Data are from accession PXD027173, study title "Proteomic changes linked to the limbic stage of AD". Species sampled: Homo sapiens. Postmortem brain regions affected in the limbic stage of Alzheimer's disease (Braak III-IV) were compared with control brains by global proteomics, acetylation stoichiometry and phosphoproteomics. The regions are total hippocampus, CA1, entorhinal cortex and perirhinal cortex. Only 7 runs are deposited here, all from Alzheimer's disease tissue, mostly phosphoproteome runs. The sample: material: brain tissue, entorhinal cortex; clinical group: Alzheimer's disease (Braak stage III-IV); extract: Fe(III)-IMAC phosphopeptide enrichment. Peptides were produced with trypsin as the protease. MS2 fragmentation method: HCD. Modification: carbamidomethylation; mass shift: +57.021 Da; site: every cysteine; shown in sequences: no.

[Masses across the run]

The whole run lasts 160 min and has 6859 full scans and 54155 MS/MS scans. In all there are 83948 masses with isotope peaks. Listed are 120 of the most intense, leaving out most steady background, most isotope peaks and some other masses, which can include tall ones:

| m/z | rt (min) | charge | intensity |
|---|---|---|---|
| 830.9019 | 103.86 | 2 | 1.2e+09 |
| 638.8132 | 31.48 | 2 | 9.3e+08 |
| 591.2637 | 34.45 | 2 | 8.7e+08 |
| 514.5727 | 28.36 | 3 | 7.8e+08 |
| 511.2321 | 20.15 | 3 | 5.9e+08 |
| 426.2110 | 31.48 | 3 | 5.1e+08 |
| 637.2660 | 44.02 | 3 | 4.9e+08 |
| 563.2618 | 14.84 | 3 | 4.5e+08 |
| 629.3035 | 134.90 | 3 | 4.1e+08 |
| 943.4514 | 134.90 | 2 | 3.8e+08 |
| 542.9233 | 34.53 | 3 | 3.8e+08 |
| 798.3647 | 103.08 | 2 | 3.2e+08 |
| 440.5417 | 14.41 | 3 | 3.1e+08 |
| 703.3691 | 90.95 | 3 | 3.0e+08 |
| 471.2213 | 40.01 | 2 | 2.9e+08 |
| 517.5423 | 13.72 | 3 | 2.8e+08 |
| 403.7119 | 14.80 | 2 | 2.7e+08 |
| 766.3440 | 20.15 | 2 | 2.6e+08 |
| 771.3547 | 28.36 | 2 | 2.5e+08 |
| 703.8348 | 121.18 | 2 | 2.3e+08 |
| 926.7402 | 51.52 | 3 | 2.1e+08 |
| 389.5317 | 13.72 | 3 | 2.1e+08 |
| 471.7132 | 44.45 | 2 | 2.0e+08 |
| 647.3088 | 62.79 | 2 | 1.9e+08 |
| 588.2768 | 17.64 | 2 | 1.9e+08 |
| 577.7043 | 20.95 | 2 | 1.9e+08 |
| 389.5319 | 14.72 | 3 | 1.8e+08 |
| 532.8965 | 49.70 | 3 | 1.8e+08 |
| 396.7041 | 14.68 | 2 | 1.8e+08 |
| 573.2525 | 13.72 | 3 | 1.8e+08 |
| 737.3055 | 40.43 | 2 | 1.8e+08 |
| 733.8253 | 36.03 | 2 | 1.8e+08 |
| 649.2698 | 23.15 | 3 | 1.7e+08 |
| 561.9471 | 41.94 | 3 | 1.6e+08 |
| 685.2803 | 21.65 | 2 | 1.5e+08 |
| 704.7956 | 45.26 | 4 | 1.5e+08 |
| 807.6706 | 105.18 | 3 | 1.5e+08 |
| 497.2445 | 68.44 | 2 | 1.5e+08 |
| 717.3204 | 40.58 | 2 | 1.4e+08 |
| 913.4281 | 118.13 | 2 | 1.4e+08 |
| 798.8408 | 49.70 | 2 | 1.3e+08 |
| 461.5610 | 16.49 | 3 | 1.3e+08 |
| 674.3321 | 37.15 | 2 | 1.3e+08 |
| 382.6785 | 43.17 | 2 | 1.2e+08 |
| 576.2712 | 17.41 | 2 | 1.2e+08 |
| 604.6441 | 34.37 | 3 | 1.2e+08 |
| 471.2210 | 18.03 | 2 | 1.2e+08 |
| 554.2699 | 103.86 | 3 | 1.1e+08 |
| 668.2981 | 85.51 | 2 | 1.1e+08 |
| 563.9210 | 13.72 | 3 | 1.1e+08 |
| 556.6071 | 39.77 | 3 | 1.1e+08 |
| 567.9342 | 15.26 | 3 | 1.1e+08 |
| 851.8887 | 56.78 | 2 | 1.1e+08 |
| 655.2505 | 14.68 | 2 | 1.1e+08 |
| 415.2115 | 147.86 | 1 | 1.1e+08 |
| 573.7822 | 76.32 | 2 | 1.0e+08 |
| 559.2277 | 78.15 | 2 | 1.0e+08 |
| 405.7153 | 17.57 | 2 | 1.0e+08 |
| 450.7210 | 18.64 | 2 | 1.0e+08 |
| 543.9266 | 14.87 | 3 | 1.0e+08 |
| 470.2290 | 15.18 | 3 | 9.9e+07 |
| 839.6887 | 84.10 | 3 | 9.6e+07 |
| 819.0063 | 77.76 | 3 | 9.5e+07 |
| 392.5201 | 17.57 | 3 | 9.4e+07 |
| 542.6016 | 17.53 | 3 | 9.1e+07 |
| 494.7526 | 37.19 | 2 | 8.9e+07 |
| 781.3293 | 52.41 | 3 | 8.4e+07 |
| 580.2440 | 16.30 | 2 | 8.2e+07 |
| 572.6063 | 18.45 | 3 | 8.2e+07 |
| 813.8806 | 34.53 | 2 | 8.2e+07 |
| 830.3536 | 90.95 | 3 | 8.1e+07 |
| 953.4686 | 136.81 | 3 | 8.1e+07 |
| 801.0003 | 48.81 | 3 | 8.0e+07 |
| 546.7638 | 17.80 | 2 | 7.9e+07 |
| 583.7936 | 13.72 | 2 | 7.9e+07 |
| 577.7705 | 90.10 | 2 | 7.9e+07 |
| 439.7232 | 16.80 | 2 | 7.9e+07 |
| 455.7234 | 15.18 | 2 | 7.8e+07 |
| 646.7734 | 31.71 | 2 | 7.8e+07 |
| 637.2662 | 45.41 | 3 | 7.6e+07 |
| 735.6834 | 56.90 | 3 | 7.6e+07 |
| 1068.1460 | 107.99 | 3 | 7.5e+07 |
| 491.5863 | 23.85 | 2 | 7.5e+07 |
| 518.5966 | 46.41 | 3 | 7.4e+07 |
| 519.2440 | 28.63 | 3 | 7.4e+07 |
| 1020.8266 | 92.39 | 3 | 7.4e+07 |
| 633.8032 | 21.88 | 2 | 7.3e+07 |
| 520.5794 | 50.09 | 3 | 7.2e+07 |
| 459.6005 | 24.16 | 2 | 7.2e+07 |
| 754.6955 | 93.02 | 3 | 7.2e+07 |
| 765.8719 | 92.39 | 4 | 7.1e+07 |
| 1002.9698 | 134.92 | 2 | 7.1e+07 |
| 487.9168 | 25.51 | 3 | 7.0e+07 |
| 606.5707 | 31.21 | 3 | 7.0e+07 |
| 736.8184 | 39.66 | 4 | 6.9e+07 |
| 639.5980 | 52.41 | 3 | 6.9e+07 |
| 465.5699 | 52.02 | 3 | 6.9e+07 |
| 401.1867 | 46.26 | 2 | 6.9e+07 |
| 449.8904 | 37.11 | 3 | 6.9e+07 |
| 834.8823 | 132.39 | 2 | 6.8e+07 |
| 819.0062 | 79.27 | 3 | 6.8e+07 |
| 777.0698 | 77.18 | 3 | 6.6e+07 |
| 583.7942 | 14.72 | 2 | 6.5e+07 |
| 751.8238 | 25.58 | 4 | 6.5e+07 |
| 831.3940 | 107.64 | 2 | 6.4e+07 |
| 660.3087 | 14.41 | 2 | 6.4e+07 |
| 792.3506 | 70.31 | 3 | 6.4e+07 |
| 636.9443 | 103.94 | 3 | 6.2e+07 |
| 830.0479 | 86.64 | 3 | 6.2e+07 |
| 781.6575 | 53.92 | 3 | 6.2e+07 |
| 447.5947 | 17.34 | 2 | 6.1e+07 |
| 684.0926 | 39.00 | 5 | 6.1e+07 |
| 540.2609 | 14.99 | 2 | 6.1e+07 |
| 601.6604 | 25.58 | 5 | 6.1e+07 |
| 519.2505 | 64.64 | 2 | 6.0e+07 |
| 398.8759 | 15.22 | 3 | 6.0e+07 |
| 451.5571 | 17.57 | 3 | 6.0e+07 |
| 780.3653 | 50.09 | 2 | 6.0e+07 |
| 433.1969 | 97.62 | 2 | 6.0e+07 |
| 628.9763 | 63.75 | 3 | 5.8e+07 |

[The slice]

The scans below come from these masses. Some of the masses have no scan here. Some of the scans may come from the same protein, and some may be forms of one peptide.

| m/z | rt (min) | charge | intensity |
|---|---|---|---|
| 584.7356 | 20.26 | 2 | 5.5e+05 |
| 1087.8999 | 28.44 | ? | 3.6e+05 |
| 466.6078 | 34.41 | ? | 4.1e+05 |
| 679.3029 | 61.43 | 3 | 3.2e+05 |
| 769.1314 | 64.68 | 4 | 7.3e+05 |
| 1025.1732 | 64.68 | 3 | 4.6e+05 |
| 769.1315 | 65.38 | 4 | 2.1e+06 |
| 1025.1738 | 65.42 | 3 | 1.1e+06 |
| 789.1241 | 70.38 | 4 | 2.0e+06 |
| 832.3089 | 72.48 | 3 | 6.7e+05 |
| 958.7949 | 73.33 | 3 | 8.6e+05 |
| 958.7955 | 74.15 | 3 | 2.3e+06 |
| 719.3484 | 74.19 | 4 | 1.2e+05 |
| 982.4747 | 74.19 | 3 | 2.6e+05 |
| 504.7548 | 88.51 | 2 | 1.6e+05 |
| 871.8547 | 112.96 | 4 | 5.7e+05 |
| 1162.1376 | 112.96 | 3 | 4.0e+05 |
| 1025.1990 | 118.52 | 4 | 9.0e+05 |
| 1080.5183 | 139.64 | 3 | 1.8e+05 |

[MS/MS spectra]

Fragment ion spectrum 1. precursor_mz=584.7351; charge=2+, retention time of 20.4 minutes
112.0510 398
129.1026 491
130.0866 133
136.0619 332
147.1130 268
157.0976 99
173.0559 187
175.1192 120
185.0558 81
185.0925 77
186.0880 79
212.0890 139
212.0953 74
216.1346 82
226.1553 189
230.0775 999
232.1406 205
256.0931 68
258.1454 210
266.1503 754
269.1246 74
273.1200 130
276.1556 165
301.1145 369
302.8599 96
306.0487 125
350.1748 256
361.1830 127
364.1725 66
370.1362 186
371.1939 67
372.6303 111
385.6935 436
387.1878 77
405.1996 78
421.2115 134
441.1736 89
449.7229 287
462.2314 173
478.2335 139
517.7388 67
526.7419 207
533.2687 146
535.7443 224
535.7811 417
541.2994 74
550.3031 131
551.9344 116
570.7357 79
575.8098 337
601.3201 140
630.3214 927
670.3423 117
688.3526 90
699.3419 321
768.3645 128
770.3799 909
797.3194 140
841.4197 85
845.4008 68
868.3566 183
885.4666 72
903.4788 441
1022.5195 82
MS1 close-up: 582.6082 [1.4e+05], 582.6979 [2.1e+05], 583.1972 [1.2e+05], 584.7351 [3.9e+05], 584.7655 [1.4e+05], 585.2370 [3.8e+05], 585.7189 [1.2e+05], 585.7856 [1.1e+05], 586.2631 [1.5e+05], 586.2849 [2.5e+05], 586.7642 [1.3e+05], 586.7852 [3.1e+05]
Ion assignments: b2 = 173.0559, y1 = 175.1192, int(GGA) = 186.0880, b3 = 230.0775, y2 = 232.1406, a4 = 273.1200, b4 = 301.1145, y7-H3PO4^2+ = 350.1748, y3 = 361.1830, y8-H3PO4^2+ = 385.6935, y9-H3PO4^2+ = 421.2115, b6-H3PO4 = 441.1736, y10-H3PO4^2+ = 449.7229, y4 = 462.2314, y11-H3PO4^2+ = 478.2335, y5 = 533.2687, prec-H3PO4^2+ = 535.7443, y6 = 630.3214, y7-H3PO4 = 699.3419, y8-H3PO4 = 770.3799, y7 = 797.3194, y9-H3PO4 = 841.4197, y8 = 868.3566
Candidates, best first:
* DGGAAS(+79.97)PATEGR (99%)
Protein: CLIP-associating protein 1 (CLASP1, Q7Z460)

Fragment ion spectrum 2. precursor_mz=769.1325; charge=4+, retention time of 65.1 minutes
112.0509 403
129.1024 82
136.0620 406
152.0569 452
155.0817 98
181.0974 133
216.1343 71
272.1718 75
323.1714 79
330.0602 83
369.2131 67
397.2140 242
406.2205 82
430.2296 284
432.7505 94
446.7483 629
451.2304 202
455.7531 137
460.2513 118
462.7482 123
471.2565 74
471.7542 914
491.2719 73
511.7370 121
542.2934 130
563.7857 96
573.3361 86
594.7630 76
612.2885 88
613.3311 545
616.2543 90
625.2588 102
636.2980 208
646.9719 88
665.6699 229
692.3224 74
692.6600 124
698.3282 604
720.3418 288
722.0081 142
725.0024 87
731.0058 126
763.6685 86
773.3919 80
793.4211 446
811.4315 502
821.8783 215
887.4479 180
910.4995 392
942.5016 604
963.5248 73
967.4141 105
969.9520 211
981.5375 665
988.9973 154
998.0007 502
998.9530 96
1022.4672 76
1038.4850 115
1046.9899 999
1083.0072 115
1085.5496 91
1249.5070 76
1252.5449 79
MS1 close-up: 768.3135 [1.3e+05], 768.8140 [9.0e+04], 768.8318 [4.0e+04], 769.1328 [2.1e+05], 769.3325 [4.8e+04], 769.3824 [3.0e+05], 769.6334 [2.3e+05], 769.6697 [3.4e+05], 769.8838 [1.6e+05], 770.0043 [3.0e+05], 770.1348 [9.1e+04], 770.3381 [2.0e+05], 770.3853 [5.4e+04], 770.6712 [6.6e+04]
Ion assignments: y1-H2O = 129.1024, int(PG) = 155.0817, int(APGP) = 323.1714, int(APTV) = 369.2131, b9-H2O^2+ = 397.2140, b9^2+ = 406.2205, y4 = 430.2296, b10-H2O^2+ = 446.7483, int(PGPAQ) = 451.2304, b10^2+ = 455.7531, b5 = 471.2565, b11^2+ = 491.2719, b6 = 542.2934, b7 = 613.3311, y19^3+ = 646.9719, y21^3+ = 698.3282, y22^3+ = 722.0081, b18^2+ = 793.4211, b9 = 811.4315, y16^2+ = 821.8783, y9 = 887.4479, b10 = 910.4995, b11-H2O = 963.5248, y19^2+ = 969.9520, b11 = 981.5375, y21-H3PO4^2+ = 998.0007, y21-NH3^2+ = 1038.4850, y21^2+ = 1046.9899, y11 = 1085.5496, y12 = 1252.5449
Candidates, best first:
* KAEAAAAPTVAPGPAQPGHVS(+79.97)PTPATTSPGEK (85%)
* something else (15%)
Protein: Numb-like protein (NUMBL, Q9Y6R0)

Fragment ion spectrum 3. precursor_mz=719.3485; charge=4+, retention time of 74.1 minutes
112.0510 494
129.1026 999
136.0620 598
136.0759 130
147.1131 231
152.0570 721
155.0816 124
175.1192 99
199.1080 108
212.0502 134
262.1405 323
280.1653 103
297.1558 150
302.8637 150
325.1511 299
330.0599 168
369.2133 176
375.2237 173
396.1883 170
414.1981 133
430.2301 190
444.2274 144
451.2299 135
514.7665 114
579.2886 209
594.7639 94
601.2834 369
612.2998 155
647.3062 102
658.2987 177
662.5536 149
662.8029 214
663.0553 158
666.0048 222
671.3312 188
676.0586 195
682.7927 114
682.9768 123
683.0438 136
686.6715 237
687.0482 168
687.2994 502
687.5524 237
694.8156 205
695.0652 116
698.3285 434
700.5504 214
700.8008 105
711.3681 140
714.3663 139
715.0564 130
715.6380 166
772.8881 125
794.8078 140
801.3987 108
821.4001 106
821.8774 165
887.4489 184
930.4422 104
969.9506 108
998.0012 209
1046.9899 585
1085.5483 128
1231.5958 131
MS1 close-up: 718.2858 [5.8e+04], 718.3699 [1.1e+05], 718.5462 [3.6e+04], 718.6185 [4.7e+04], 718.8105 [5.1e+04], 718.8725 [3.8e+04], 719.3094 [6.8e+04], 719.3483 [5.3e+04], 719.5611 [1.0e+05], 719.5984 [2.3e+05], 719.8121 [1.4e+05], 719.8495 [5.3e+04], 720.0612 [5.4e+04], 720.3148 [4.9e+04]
Relative to scan 2, this peptide measures about 199.14 Da lighter. Recurring here: that scan's y4, y9, y11, y16^2+, y19^2+, y21^2+ and y21^3+. Shifted by that mass: scan 2's b7 to 414.1981 (b5 here), b9 to 612.2998 (b7 here), b10 to 711.3681 (b8 here).
Ion assignments: y1-H2O = 129.1026, y1 = 147.1131, int(PAQ) = 297.1558, b4-H2O = 325.1511, int(APTV) = 369.2133, b5-H2O = 396.1883, b5 = 414.1981, y4 = 430.2301, y9^2+ = 444.2274, int(PGPAQ) = 451.2299, y6-NH3 = 601.2834, b7 = 612.2998, y21^3+ = 698.3285, b8 = 711.3681, y16-H3PO4^2+ = 772.8881, y16^2+ = 821.8774, y9 = 887.4489, y19^2+ = 969.9506, y21-H3PO4^2+ = 998.0012, y21^2+ = 1046.9899, y11 = 1085.5483
Candidates, best first:
* EAAAAPTVAPGPAQPGHVS(+79.97)PTPATTSPGEK (90%)
Protein: Numb-like protein (NUMBL, Q9Y6R0)

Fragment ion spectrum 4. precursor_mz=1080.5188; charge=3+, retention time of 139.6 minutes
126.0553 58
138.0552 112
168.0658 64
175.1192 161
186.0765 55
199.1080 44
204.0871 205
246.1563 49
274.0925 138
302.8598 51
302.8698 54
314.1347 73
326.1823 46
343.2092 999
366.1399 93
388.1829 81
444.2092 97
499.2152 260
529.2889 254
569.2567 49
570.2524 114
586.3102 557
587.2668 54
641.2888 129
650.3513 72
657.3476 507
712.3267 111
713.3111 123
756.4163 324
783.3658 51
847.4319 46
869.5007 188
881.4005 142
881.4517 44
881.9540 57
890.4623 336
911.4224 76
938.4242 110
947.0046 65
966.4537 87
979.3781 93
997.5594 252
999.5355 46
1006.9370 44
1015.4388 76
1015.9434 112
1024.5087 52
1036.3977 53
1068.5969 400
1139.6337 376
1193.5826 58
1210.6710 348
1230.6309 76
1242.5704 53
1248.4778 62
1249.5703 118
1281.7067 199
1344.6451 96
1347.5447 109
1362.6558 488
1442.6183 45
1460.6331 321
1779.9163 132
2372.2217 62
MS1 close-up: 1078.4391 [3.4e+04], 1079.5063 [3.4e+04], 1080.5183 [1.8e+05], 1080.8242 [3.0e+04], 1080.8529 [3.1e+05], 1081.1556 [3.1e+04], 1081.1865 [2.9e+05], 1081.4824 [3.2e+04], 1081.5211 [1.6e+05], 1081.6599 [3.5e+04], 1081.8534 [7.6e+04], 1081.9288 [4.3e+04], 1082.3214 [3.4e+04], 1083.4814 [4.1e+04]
Ion assignments: y1 = 175.1192, int(PT) = 199.1080, y2 = 246.1563, int(PTD) = 314.1347, y3-NH3 = 326.1823, y3 = 343.2092, int(PTDGQ) = 499.2152, y4 = 529.2889, b6-H2O = 569.2567, int(PTDGQA) = 570.2524, y5 = 586.3102, b6 = 587.2668, y6 = 657.3476, b8-H3PO4 = 713.3111, y7 = 756.4163, y8 = 869.5007, b10-H3PO4 = 881.4005, y18-H2O^2+ = 881.4517, y18-NH3^2+ = 881.9540, y18^2+ = 890.4623, b11-H3PO4 = 938.4242, y19^2+ = 947.0046, b10 = 979.3781, y9 = 997.5594, b11 = 1036.3977, y10 = 1068.5969, y11 = 1139.6337, y12 = 1210.6710, b13 = 1248.4778, b14-H3PO4 = 1249.5703, y13 = 1281.7067, b14 = 1347.5447, y28^2+ = 1362.6558, b15-H2O = 1442.6183, b15 = 1460.6331, y18 = 1779.9163
Candidates, best first:
* TLDGEAGS(+79.97)PAGPDVLPTDGQAAAAQLVAGWPAR (80%)
* T(+79.97)LDGEAGSPAGPDVLPTDGQAAAAQLVAGWPAR (15%)
The fragments leave the site open.
Protein: Disabled homolog 2-interacting protein (DAB2IP, Q5VWQ8)

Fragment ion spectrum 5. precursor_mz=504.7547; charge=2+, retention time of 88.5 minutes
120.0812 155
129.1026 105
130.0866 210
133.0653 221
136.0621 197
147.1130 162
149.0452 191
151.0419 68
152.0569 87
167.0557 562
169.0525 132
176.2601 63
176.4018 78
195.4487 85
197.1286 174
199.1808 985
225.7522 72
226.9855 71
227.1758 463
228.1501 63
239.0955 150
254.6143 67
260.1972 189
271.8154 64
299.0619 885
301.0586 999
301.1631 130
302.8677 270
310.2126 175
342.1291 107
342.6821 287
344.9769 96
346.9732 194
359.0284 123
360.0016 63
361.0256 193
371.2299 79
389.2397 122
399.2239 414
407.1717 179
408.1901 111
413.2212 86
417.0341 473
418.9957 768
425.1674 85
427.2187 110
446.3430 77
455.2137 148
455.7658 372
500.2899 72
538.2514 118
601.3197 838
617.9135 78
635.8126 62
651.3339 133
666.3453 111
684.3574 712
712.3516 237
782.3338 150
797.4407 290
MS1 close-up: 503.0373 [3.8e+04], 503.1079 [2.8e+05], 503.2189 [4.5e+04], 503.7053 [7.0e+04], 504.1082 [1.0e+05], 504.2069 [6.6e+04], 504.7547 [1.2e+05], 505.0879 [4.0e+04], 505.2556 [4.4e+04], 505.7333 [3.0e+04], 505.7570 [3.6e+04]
Ion assignments: y1-H2O = 129.1026, y1-NH3 = 130.0866, y1 = 147.1130, a2 = 199.1808, b2 = 227.1758, y2 = 260.1972, y5^2+ = 301.1631, b3-H3PO4 = 310.2126, int(PDE) = 342.1291, y6-H3PO4^2+ = 342.6821, y3-H2O = 371.2299, y3 = 389.2397, y7-H3PO4^2+ = 399.2239, b3 = 408.1901, int(PDEI) = 455.2137, prec-H3PO4^2+ = 455.7658, y5 = 601.3197, b6-H3PO4 = 651.3339, y6-H3PO4 = 684.3574, y6 = 782.3338, y7-H3PO4 = 797.4407
Candidates, best first:
* LLT(+79.97)PDEIK (99%)
Protein: BTB/POZ domain-containing protein KCTD16 (KCTD16, Q68DU8)

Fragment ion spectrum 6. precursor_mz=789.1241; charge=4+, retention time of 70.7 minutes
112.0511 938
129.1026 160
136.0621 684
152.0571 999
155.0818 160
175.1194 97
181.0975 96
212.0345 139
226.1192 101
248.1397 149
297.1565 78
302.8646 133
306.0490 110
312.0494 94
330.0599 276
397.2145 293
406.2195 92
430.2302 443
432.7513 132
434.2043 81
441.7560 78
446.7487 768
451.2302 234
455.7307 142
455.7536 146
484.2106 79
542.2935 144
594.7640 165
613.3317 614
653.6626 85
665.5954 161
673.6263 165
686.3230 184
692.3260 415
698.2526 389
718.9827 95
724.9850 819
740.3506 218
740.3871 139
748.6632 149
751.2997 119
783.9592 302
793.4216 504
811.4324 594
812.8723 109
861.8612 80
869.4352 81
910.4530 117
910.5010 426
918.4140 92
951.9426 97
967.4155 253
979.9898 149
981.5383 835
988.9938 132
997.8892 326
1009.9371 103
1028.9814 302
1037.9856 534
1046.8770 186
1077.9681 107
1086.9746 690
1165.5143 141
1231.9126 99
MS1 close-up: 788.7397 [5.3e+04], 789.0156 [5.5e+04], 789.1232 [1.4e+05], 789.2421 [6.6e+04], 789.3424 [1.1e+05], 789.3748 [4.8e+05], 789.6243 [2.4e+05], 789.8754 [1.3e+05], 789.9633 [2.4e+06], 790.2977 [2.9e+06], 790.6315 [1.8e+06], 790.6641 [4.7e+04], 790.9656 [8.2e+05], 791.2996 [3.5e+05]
Against scan 2, this peptide measures about 79.97 Da heavier. The peaks in common include scan 2's b7, b9, b9^2+, b10, b10^2+, b11, b18^2+ and y4. Moved by the same mass, divided by the ion's charge: that scan's y9 to 967.4155, y11 to 1165.5143, y16^2+ to 861.8612, y19^2+ to 1009.9371, y19^3+ to 673.6263.
Ion assignments: y1-H2O = 129.1026, int(PG) = 155.0818, int(QP) = 226.1192, int(PAQ) = 297.1565, b9-H2O^2+ = 397.2145, b9^2+ = 406.2195, y4 = 430.2302, b10-H2O^2+ = 446.7487, int(PGPAQ) = 451.2302, b10^2+ = 455.7536, y9^2+ = 484.2106, b6 = 542.2935, b7 = 613.3317, y19^3+ = 673.6263, y21^3+ = 724.9850, y22^3+ = 748.6632, b18^2+ = 793.4216, b9 = 811.4324, y16-H3PO4^2+ = 812.8723, y16^2+ = 861.8612, y9-H3PO4 = 869.4352, b10 = 910.5010, y9 = 967.4155, b11 = 981.5383, y19^2+ = 1009.9371, y21-H3PO4^2+ = 1037.9856, y21-H2O^2+ = 1077.9681, y21^2+ = 1086.9746, y11 = 1165.5143
Candidates, best first:
* KAEAAAAPTVAPGPAQPGHVS(+79.97)PTPATTS(+79.97)PGEK (65%)
* KAEAAAAPTVAPGPAQPGHVS(+79.97)PTPAT(+79.97)TSPGEK (10%)
* KAEAAAAPTVAPGPAQPGHVS(+79.97)PTPATT(+79.97)SPGEK (10%)
* something else (15%)
The fragments leave the site open.
Protein: Numb-like protein (NUMBL, Q9Y6R0)

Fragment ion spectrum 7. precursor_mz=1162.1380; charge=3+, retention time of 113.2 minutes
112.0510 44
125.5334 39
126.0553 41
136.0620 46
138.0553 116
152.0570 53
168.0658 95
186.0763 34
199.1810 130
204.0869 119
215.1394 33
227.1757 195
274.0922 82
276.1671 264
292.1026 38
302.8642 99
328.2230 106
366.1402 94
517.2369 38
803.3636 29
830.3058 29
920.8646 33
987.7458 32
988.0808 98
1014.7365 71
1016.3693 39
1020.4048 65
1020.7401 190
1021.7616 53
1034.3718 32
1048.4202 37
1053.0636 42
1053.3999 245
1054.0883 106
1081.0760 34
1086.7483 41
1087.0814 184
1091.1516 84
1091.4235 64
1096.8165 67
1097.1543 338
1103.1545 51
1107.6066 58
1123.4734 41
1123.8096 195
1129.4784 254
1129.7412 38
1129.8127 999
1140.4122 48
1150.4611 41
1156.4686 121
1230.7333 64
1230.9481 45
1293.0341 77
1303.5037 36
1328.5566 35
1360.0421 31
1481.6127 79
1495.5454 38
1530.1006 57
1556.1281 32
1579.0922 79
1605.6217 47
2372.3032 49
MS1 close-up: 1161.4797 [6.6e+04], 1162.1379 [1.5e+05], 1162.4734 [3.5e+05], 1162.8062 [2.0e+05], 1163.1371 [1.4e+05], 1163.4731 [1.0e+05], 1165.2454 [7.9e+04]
Ion assignments: a2 = 199.1810, b2 = 227.1757, y2 = 276.1671, b3 = 328.2230, y5-H3PO4 = 517.2369, y8-H3PO4 = 803.3636, y7 = 830.3058, y16-H3PO4^2+ = 920.8646, y9 = 1016.3693, y17^2+ = 1034.3718, y26^3+ = 1053.0636, y27^3+ = 1086.7483, y19-H3PO4^2+ = 1091.4235, b10-H3PO4 = 1107.6066, prec-H3PO4^3+ = 1129.4784, y19^2+ = 1140.4122, prec-NH3^3+ = 1156.4686, y26-H3PO4^2+ = 1530.1006, b27-H3PO4^2+ = 1556.1281, y26^2+ = 1579.0922
Candidates, best first:
* LLTPDEIKQS(+79.97)PDEFCHSDFEDASQGS(+79.97)DTR (70%)
* LLTPDEIKQS(+79.97)PDEFCHSDFEDAS(+79.97)QGSDTR (20%)
The fragments leave the site open.
Protein: BTB/POZ domain-containing protein KCTD16 (KCTD16, Q68DU8)

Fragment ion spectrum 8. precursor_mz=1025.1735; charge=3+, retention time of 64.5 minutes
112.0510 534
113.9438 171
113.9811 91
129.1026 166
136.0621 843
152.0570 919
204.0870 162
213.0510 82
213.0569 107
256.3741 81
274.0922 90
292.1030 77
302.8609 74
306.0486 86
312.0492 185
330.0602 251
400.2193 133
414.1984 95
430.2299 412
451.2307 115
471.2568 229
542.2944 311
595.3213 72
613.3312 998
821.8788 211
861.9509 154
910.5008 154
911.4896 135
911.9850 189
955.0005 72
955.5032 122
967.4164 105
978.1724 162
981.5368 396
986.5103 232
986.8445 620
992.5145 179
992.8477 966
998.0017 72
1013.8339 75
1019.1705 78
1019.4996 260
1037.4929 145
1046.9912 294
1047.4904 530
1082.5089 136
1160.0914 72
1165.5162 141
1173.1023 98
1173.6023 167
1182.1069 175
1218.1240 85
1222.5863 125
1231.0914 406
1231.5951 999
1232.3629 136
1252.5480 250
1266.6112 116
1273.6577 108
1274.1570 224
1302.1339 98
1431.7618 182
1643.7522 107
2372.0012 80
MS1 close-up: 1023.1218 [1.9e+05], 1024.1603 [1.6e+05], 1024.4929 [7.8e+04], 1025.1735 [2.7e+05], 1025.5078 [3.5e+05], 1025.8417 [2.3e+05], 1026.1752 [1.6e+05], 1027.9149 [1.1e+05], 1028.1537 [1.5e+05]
The same neutral mass as scan 2, in a different charge state. A modification may sit on another residue here, which would move the fragments between the two sites. The peaks in common include scan 2's b6, b7, b10, b11, y4, y12, y16^2+ and y21^2+.
Ion assignments: y1-H2O = 129.1026, b4 = 400.2193, y4 = 430.2299, int(PGPAQ) = 451.2307, b5 = 471.2568, b6 = 542.2944, b7-H2O = 595.3213, b7 = 613.3312, y16^2+ = 821.8788, b19^2+ = 861.9509, b10 = 910.5008, b20^2+ = 911.4896, b20^2+ iso1 = 911.9850, b21^2+ = 955.0005, b21^2+ iso1 = 955.5032, y9 = 967.4164, b11 = 981.5368, prec-H3PO4^3+ = 992.5145, y21-H3PO4^2+ = 998.0017, prec-H2O^3+ = 1019.1705, prec-NH3^3+ = 1019.4996, y21^2+ = 1046.9912, y21^2+ iso1 = 1047.4904, y22^2+ = 1082.5089, y11 = 1165.5162, y25-H3PO4^2+ = 1182.1069, y25-NH3^2+ = 1222.5863, y25^2+ = 1231.0914, y25^2+ iso1 = 1231.5951, y12 = 1252.5480, y26^2+ = 1266.6112, b28-H3PO4^2+ = 1273.6577, b28-H3PO4^2+ iso1 = 1274.1570, y27^2+ = 1302.1339, b16 = 1431.7618
Candidates, best first:
* KAEAAAAPTVAPGPAQPGHVSPTPATTS(+79.97)PGEK (70%)
* KAEAAAAPTVAPGPAQPGHVSPTPAT(+79.97)TSPGEK (10%)
* KAEAAAAPTVAPGPAQPGHVSPTPATT(+79.97)SPGEK (10%)
The fragments leave the site open.
Protein: Numb-like protein (NUMBL, Q9Y6R0)

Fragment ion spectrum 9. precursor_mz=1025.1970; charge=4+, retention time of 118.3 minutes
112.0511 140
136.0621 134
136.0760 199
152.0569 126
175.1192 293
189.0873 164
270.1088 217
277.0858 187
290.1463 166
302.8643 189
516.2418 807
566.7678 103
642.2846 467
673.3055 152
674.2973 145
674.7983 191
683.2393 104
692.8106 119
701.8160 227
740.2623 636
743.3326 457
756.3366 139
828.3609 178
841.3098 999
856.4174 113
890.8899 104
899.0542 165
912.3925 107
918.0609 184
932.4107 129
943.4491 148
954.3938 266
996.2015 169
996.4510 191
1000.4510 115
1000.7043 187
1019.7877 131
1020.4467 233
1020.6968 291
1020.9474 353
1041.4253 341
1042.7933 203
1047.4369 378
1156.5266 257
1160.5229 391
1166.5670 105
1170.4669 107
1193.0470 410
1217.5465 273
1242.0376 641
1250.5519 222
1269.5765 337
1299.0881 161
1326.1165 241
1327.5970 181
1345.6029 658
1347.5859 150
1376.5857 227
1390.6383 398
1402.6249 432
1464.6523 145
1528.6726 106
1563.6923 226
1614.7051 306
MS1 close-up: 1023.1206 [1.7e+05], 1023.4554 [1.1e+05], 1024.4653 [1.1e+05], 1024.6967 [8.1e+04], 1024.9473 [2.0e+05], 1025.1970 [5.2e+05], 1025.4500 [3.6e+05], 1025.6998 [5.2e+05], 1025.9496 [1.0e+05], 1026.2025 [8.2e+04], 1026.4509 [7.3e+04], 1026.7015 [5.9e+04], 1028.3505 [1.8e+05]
Ion assignments: nothing assigned
Candidates, best first: no confident match

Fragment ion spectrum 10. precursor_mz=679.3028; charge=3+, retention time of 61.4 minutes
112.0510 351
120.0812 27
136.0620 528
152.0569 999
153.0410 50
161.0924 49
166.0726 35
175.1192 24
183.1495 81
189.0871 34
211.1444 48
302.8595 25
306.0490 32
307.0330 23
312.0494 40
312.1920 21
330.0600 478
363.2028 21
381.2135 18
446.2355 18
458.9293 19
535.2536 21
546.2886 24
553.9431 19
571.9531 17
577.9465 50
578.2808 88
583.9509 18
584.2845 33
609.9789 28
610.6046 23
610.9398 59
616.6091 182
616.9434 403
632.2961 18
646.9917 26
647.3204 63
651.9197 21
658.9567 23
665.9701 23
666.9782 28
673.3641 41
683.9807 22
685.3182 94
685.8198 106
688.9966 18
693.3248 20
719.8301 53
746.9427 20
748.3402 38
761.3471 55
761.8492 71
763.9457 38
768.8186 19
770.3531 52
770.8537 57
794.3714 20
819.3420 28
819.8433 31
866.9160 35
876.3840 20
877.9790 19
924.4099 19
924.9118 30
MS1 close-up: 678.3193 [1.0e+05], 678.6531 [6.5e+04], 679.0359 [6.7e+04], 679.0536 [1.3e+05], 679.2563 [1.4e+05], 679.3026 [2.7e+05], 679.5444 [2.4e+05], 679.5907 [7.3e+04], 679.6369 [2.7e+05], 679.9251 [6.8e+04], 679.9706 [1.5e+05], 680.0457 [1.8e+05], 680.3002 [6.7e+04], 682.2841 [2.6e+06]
Ion assignments: a2 = 161.0924, y1 = 175.1192, b2 = 189.0871, b4-H2O = 381.2135, y4 = 446.2355, y17^3+ = 616.6091, y7 = 673.3641, y13^2+ = 685.3182, y13^2+ iso1 = 685.8198, y14-H3PO4^2+ = 719.8301, y14^2+ = 768.8186, y15-H3PO4^2+ = 770.3531, y15-H3PO4^2+ iso1 = 770.8537, y15^2+ = 819.3420, y15^2+ iso1 = 819.8433, y17^2+ = 924.4099, y17^2+ iso1 = 924.9118
Candidates, best first:
* TSPLTS(+79.97)PTNCSHGGLSPSR (85%)
* something else (15%)
Protein: CLIP-associating protein 1 (CLASP1, Q7Z460)

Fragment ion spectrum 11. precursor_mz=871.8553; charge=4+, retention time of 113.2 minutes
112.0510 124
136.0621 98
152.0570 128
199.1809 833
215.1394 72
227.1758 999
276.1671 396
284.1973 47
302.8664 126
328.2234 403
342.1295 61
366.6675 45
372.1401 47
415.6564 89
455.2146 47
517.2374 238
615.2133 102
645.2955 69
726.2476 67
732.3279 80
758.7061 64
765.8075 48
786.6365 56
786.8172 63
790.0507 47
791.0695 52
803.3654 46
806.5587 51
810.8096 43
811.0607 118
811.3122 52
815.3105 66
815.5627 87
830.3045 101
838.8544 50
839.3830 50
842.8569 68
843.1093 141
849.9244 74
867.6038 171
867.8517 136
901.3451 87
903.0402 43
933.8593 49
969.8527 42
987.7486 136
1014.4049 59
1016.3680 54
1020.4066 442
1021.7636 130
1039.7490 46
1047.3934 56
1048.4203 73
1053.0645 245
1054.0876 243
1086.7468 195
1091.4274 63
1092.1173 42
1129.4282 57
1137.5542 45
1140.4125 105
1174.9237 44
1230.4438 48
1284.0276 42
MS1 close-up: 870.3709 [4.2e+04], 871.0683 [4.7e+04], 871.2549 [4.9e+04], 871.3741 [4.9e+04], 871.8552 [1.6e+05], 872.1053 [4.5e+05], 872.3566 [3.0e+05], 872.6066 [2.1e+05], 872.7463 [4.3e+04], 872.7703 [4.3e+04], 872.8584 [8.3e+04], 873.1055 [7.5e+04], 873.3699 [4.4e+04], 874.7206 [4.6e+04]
Ion assignments: a2 = 199.1809, int(LT) = 215.1394, b2 = 227.1758, y2 = 276.1671, b3 = 328.2234, int(PDE) = 342.1295, y7-H3PO4^2+ = 366.6675, y6^2+ = 372.1401, y7^2+ = 415.6564, int(PDEI) = 455.2146, y5-H3PO4 = 517.2374, y5 = 615.2133, y6-H3PO4 = 645.2955, y6-NH3 = 726.2476, y7-H3PO4 = 732.3279, y26^4+ = 790.0507, y8-H3PO4 = 803.3654, y27^4+ = 815.3105, y27^4+ iso1 = 815.5627, y7 = 830.3045, prec-NH3^4+ = 867.6038, prec-NH3^4+ iso1 = 867.8517, y8 = 901.3451, y16^2+ = 969.8527, y9 = 1016.3680, y26^3+ = 1053.0645, y27^3+ = 1086.7468, y19-H3PO4^2+ = 1091.4274, y19^2+ = 1140.4125, y20-H3PO4^2+ = 1174.9237, b21-NH3^2+ = 1284.0276
Candidates, best first:
* LLTPDEIKQS(+79.97)PDEFCHSDFEDASQGS(+79.97)DTR (90%)
Protein: BTB/POZ domain-containing protein KCTD16 (KCTD16, Q68DU8)

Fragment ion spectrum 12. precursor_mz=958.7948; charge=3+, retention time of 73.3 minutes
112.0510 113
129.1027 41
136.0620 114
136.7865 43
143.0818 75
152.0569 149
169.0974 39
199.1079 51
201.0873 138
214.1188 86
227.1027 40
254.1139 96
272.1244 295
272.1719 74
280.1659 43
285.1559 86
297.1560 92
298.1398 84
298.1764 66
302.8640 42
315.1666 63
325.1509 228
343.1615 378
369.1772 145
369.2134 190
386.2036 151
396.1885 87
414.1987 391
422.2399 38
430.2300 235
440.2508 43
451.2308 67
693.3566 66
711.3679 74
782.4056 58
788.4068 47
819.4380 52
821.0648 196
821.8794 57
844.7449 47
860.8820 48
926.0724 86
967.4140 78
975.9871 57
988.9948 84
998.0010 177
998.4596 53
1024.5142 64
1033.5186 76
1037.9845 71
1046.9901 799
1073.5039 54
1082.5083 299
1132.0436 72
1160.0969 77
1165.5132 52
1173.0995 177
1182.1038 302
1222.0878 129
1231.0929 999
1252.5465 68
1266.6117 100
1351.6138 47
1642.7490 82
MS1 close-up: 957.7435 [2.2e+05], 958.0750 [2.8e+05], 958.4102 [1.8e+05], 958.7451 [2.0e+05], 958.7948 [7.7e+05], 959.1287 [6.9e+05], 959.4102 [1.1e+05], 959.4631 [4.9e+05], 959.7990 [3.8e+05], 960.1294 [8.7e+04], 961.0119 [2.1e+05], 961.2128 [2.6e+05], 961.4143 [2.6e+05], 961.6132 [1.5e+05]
Same neutral mass as scan 3, in a different charge state. A modification may sit on another residue here, which would move the fragments between the two sites. Recurring here: scan 3's b5, b8, y4, y16^2+ and y21^2+.
Ion assignments: y1-H2O = 129.1027, int(AA) = 143.0818, int(AP) = 169.0974, int(PT) = 199.1079, b2 = 201.0873, int(AAA) = 214.1188, b3-H2O = 254.1139, b3 = 272.1244, int(PTV-H2O) = 280.1659, int(AAAA) = 285.1559, int(PAQ) = 297.1560, int(PTV) = 298.1764, y3-H2O = 315.1666, b4-H2O = 325.1509, b4 = 343.1615, int(APTV) = 369.2134, a5 = 386.2036, b5-H2O = 396.1885, b5 = 414.1987, y4 = 430.2300, int(PGPAQ) = 451.2308, b8-H2O = 693.3566, b8 = 711.3679, b9 = 782.4056, y16^2+ = 821.8794, y9 = 967.4140, y21-H3PO4^2+ = 998.0010, y20^2+ = 998.4596, y21-H2O^2+ = 1037.9845, y21^2+ = 1046.9901, y22-H2O^2+ = 1073.5039, y22^2+ = 1082.5083, y23^2+ = 1132.0436, y11 = 1165.5132, y25-H3PO4^2+ = 1182.1038, y25-H2O^2+ = 1222.0878, y25^2+ = 1231.0929, y12 = 1252.5465, y26^2+ = 1266.6117, y13 = 1351.6138, y16 = 1642.7490
Candidates, best first:
* EAAAAPTVAPGPAQPGHVSPTPATTS(+79.97)PGEK (70%)
* EAAAAPTVAPGPAQPGHVSPTPATT(+79.97)SPGEK (10%)
* EAAAAPTVAPGPAQPGHVSPTPAT(+79.97)TSPGEK (10%)
The fragments leave the site open.
Protein: Numb-like protein (NUMBL, Q9Y6R0)

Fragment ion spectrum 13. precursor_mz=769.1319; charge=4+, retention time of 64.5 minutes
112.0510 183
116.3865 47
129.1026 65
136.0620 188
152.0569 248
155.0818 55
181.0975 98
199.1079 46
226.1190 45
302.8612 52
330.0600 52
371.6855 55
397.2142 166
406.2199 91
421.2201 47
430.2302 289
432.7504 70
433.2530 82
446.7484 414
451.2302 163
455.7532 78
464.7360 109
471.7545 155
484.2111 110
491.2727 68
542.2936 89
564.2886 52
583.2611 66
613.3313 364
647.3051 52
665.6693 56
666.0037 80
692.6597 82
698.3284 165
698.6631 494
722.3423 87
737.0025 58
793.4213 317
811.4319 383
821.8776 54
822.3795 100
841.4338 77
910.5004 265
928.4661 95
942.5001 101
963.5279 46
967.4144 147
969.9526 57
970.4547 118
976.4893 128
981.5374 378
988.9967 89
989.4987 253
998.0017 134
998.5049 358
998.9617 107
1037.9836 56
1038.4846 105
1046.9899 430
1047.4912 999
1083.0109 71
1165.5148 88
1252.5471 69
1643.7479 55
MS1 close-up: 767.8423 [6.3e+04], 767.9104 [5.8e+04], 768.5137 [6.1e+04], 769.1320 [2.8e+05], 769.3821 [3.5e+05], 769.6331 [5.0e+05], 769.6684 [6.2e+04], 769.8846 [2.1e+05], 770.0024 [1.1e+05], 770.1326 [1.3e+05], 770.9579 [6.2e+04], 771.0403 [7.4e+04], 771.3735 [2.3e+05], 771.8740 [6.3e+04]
Same precursor as scan 2. A modification may sit on another residue here, which would move the fragments between the two sites. Shared peaks include scan 2's b11^2+, b18^2+, y4, y12, y16^2+, y19^2+, y21^2+ and y21^3+.
Ion assignments: y1-H2O = 129.1026, int(PG) = 155.0818, int(PT-H2O) = 181.0975, int(PT) = 199.1079, int(QP) = 226.1190, b9-H2O^2+ = 397.2142, b9^2+ = 406.2199, int(HVSP) = 421.2201, y4 = 430.2302, b10-H2O^2+ = 446.7484, int(PGPAQ) = 451.2302, b10^2+ = 455.7532, y9^2+ = 484.2111, b11^2+ = 491.2727, b6 = 542.2936, y11^2+ = 583.2611, b7 = 613.3313, y21^3+ = 698.3284, b18^2+ = 793.4213, b9 = 811.4319, y16^2+ = 821.8776, y16^2+ iso1 = 822.3795, b10 = 910.5004, b11-H2O = 963.5279, y9 = 967.4144, y19^2+ = 969.9526, y19^2+ iso1 = 970.4547, b11 = 981.5374, y21-H3PO4^2+ = 998.0017, y21-H2O^2+ = 1037.9836, y21-NH3^2+ = 1038.4846, y21^2+ = 1046.9899, y21^2+ iso1 = 1047.4912, y11 = 1165.5148, y12 = 1252.5471
Candidates, best first:
* KAEAAAAPTVAPGPAQPGHVSPTPATTS(+79.97)PGEK (60%)
* KAEAAAAPTVAPGPAQPGHVSPTPAT(+79.97)TSPGEK (15%)
* KAEAAAAPTVAPGPAQPGHVSPTPATT(+79.97)SPGEK (15%)
The fragments leave the site open.
Protein: Numb-like protein (NUMBL, Q9Y6R0)

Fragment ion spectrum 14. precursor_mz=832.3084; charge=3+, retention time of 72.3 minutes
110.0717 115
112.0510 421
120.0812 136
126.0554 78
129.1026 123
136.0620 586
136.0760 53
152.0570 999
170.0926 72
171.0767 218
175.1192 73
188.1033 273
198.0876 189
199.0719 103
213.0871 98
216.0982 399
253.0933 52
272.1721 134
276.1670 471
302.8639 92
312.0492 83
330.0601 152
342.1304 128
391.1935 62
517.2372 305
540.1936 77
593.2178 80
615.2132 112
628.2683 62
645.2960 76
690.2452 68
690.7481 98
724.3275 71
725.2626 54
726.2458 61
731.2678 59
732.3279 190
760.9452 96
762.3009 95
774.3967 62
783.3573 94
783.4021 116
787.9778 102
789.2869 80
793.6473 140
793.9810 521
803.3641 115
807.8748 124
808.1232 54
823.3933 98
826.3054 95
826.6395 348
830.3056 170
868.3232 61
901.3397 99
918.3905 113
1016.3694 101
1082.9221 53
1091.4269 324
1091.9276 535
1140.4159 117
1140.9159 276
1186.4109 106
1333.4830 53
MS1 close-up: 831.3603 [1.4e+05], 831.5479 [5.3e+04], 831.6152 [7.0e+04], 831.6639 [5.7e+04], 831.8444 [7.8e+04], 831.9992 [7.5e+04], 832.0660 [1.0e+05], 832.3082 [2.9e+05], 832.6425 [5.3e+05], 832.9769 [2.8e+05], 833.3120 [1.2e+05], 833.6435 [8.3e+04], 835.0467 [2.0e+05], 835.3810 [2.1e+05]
Against scan 11, the neutral mass is about 989.49 Da lighter. Recurring here: scan 11's y2, y5, y7, y8, y9 and y19^2+.
Ion assignments: H immonium = 110.0717, F immonium = 120.0812, y1 = 175.1192, a2 = 188.1033, b2-H2O = 198.0876, b2-NH3 = 199.0719, int(PD) = 213.0871, b2 = 216.0982, y2 = 276.1670, int(PDE) = 342.1304, y3 = 391.1935, y5-H3PO4 = 517.2372, b5-NH3 = 540.1936, b10-H2O^2+ = 593.2178, y5 = 615.2132, y6-H3PO4 = 645.2960, y6-H2O = 725.2626, y6-NH3 = 726.2458, b12-H2O^2+ = 731.2678, y7-H3PO4 = 732.3279, y8-H3PO4 = 803.3641, prec-H2O^3+ = 826.3054, prec-NH3^3+ = 826.6395, y7 = 830.3056, y8 = 901.3397, y9-H3PO4 = 918.3905, y9 = 1016.3694, y19-H3PO4^2+ = 1091.4269, y19-H3PO4^2+ iso1 = 1091.9276, y19^2+ = 1140.4159, y19^2+ iso1 = 1140.9159, b10-NH3 = 1186.4109, b11-NH3 = 1333.4830
Candidates, best first:
* QSPDEFCHSDFEDASQGS(+79.97)DTR (90%)
Protein: BTB/POZ domain-containing protein KCTD16 (KCTD16, Q68DU8)

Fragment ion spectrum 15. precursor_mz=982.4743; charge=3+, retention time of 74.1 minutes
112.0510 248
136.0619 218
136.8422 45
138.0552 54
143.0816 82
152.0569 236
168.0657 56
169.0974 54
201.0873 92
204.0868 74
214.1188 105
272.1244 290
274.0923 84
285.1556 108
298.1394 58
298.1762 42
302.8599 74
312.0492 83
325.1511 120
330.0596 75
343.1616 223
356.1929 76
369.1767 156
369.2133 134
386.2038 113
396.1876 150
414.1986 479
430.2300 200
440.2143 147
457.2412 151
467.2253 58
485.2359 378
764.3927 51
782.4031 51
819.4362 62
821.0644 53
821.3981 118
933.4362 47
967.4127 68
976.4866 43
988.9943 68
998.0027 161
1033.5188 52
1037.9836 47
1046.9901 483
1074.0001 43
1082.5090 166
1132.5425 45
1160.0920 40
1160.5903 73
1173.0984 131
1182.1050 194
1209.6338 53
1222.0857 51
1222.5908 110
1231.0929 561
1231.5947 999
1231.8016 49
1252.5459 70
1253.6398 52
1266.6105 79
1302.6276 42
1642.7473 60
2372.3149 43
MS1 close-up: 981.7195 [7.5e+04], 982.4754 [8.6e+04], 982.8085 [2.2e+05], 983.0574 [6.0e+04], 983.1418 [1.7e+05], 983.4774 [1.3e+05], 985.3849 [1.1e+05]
Against scan 3, the neutral mass is about 71.04 Da heavier. The two peak together, so the shorter may have broken off the longer in the ion source. Recurring here: that scan's y4 and y21^2+. Moved by the same mass: scan 3's b5 to 485.2359 (b6 here), b8 to 782.4031 (b9 here).
Ion assignments: int(AA) = 143.0816, int(AP) = 169.0974, b2 = 201.0873, int(AAA) = 214.1188, b3 = 272.1244, int(AAAA) = 285.1556, int(PTV) = 298.1762, b4-H2O = 325.1511, b4 = 343.1616, int(APTV) = 369.2133, a5 = 386.2038, b5-H2O = 396.1876, b5 = 414.1986, y4 = 430.2300, a6 = 457.2412, b6-H2O = 467.2253, b6 = 485.2359, b9-H2O = 764.3927, b9 = 782.4031, y9 = 967.4127, y21-H3PO4^2+ = 998.0027, y22-H3PO4^2+ = 1033.5188, y21-H2O^2+ = 1037.9836, y21^2+ = 1046.9901, y22-NH3^2+ = 1074.0001, y22^2+ = 1082.5090, y25-H3PO4^2+ = 1182.1050, y25-H2O^2+ = 1222.0857, y25-H2O^2+ iso1 = 1222.5908, y25^2+ = 1231.0929, y25^2+ iso1 = 1231.5947, y12 = 1252.5459, y13-H3PO4 = 1253.6398, y26^2+ = 1266.6105, y16 = 1642.7473
Candidates, best first:
* AEAAAAPTVAPGPAQPGHVSPTPATTS(+79.97)PGEK (65%)
* AEAAAAPTVAPGPAQPGHVSPTPATT(+79.97)SPGEK (10%)
* AEAAAAPTVAPGPAQPGHVSPTPAT(+79.97)TSPGEK (10%)
* something else (15%)
The fragments leave the site open.
Protein: Numb-like protein (NUMBL, Q9Y6R0)

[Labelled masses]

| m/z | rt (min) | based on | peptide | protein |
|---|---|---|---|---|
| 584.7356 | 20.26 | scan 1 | DGGAAS(+79.97)PATEGR | CLASP1 |
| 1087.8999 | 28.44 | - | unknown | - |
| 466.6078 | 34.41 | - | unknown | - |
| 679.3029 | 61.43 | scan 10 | TSPLTS(+79.97)PTNCSHGGLSPSR | CLASP1 |
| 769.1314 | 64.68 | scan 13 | KAEAAAAPTVAPGPAQPGHVSPTPATTS(+79.97)PGEK (site uncertain) | NUMBL |
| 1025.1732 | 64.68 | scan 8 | KAEAAAAPTVAPGPAQPGHVSPTPATTS(+79.97)PGEK (site uncertain) | NUMBL |
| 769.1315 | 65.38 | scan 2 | KAEAAAAPTVAPGPAQPGHVS(+79.97)PTPATTSPGEK | NUMBL |
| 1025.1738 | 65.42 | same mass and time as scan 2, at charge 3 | KAEAAAAPTVAPGPAQPGHVS(+79.97)PTPATTSPGEK | NUMBL |
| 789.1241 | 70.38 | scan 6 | KAEAAAAPTVAPGPAQPGHVS(+79.97)PTPATTS(+79.97)PGEK (site uncertain) | NUMBL |
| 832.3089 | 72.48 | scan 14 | QSPDEFCHSDFEDASQGS(+79.97)DTR | KCTD16 |
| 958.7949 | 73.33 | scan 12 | EAAAAPTVAPGPAQPGHVSPTPATTS(+79.97)PGEK (site uncertain) | NUMBL |
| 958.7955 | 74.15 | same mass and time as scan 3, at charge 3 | EAAAAPTVAPGPAQPGHVS(+79.97)PTPATTSPGEK | NUMBL |
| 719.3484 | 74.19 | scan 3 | EAAAAPTVAPGPAQPGHVS(+79.97)PTPATTSPGEK | NUMBL |
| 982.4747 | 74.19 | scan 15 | AEAAAAPTVAPGPAQPGHVSPTPATTS(+79.97)PGEK (site uncertain) | NUMBL |
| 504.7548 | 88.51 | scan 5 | LLT(+79.97)PDEIK | KCTD16 |
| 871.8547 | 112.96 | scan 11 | LLTPDEIKQS(+79.97)PDEFCHSDFEDASQGS(+79.97)DTR | KCTD16 |
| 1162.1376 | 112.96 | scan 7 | LLTPDEIKQS(+79.97)PDEFCHSDFEDASQGS(+79.97)DTR (site uncertain) | KCTD16 |
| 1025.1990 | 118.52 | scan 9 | unknown | - |
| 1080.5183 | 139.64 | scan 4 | TLDGEAGS(+79.97)PAGPDVLPTDGQAAAAQLVAGWPAR (site uncertain) | DAB2IP |

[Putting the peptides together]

- Scans 1 and 10: 2 peptides of CLIP-associating protein 1 (CLASP1, Q7Z460). These scans cover residues 1108-1126 and 1218-1229 of its 1538 residues.
- Scans 2, 3, 6, 8, 12, 13 and 15: 3 peptides of Numb-like protein (NUMBL, Q9Y6R0). These scans cover residues 243-274 of its 609 residues.
- Scans 5, 7, 11 and 14: 3 peptides of BTB/POZ domain-containing protein KCTD16 (KCTD16, Q68DU8). These scans cover residues 121-149 of its 428 residues.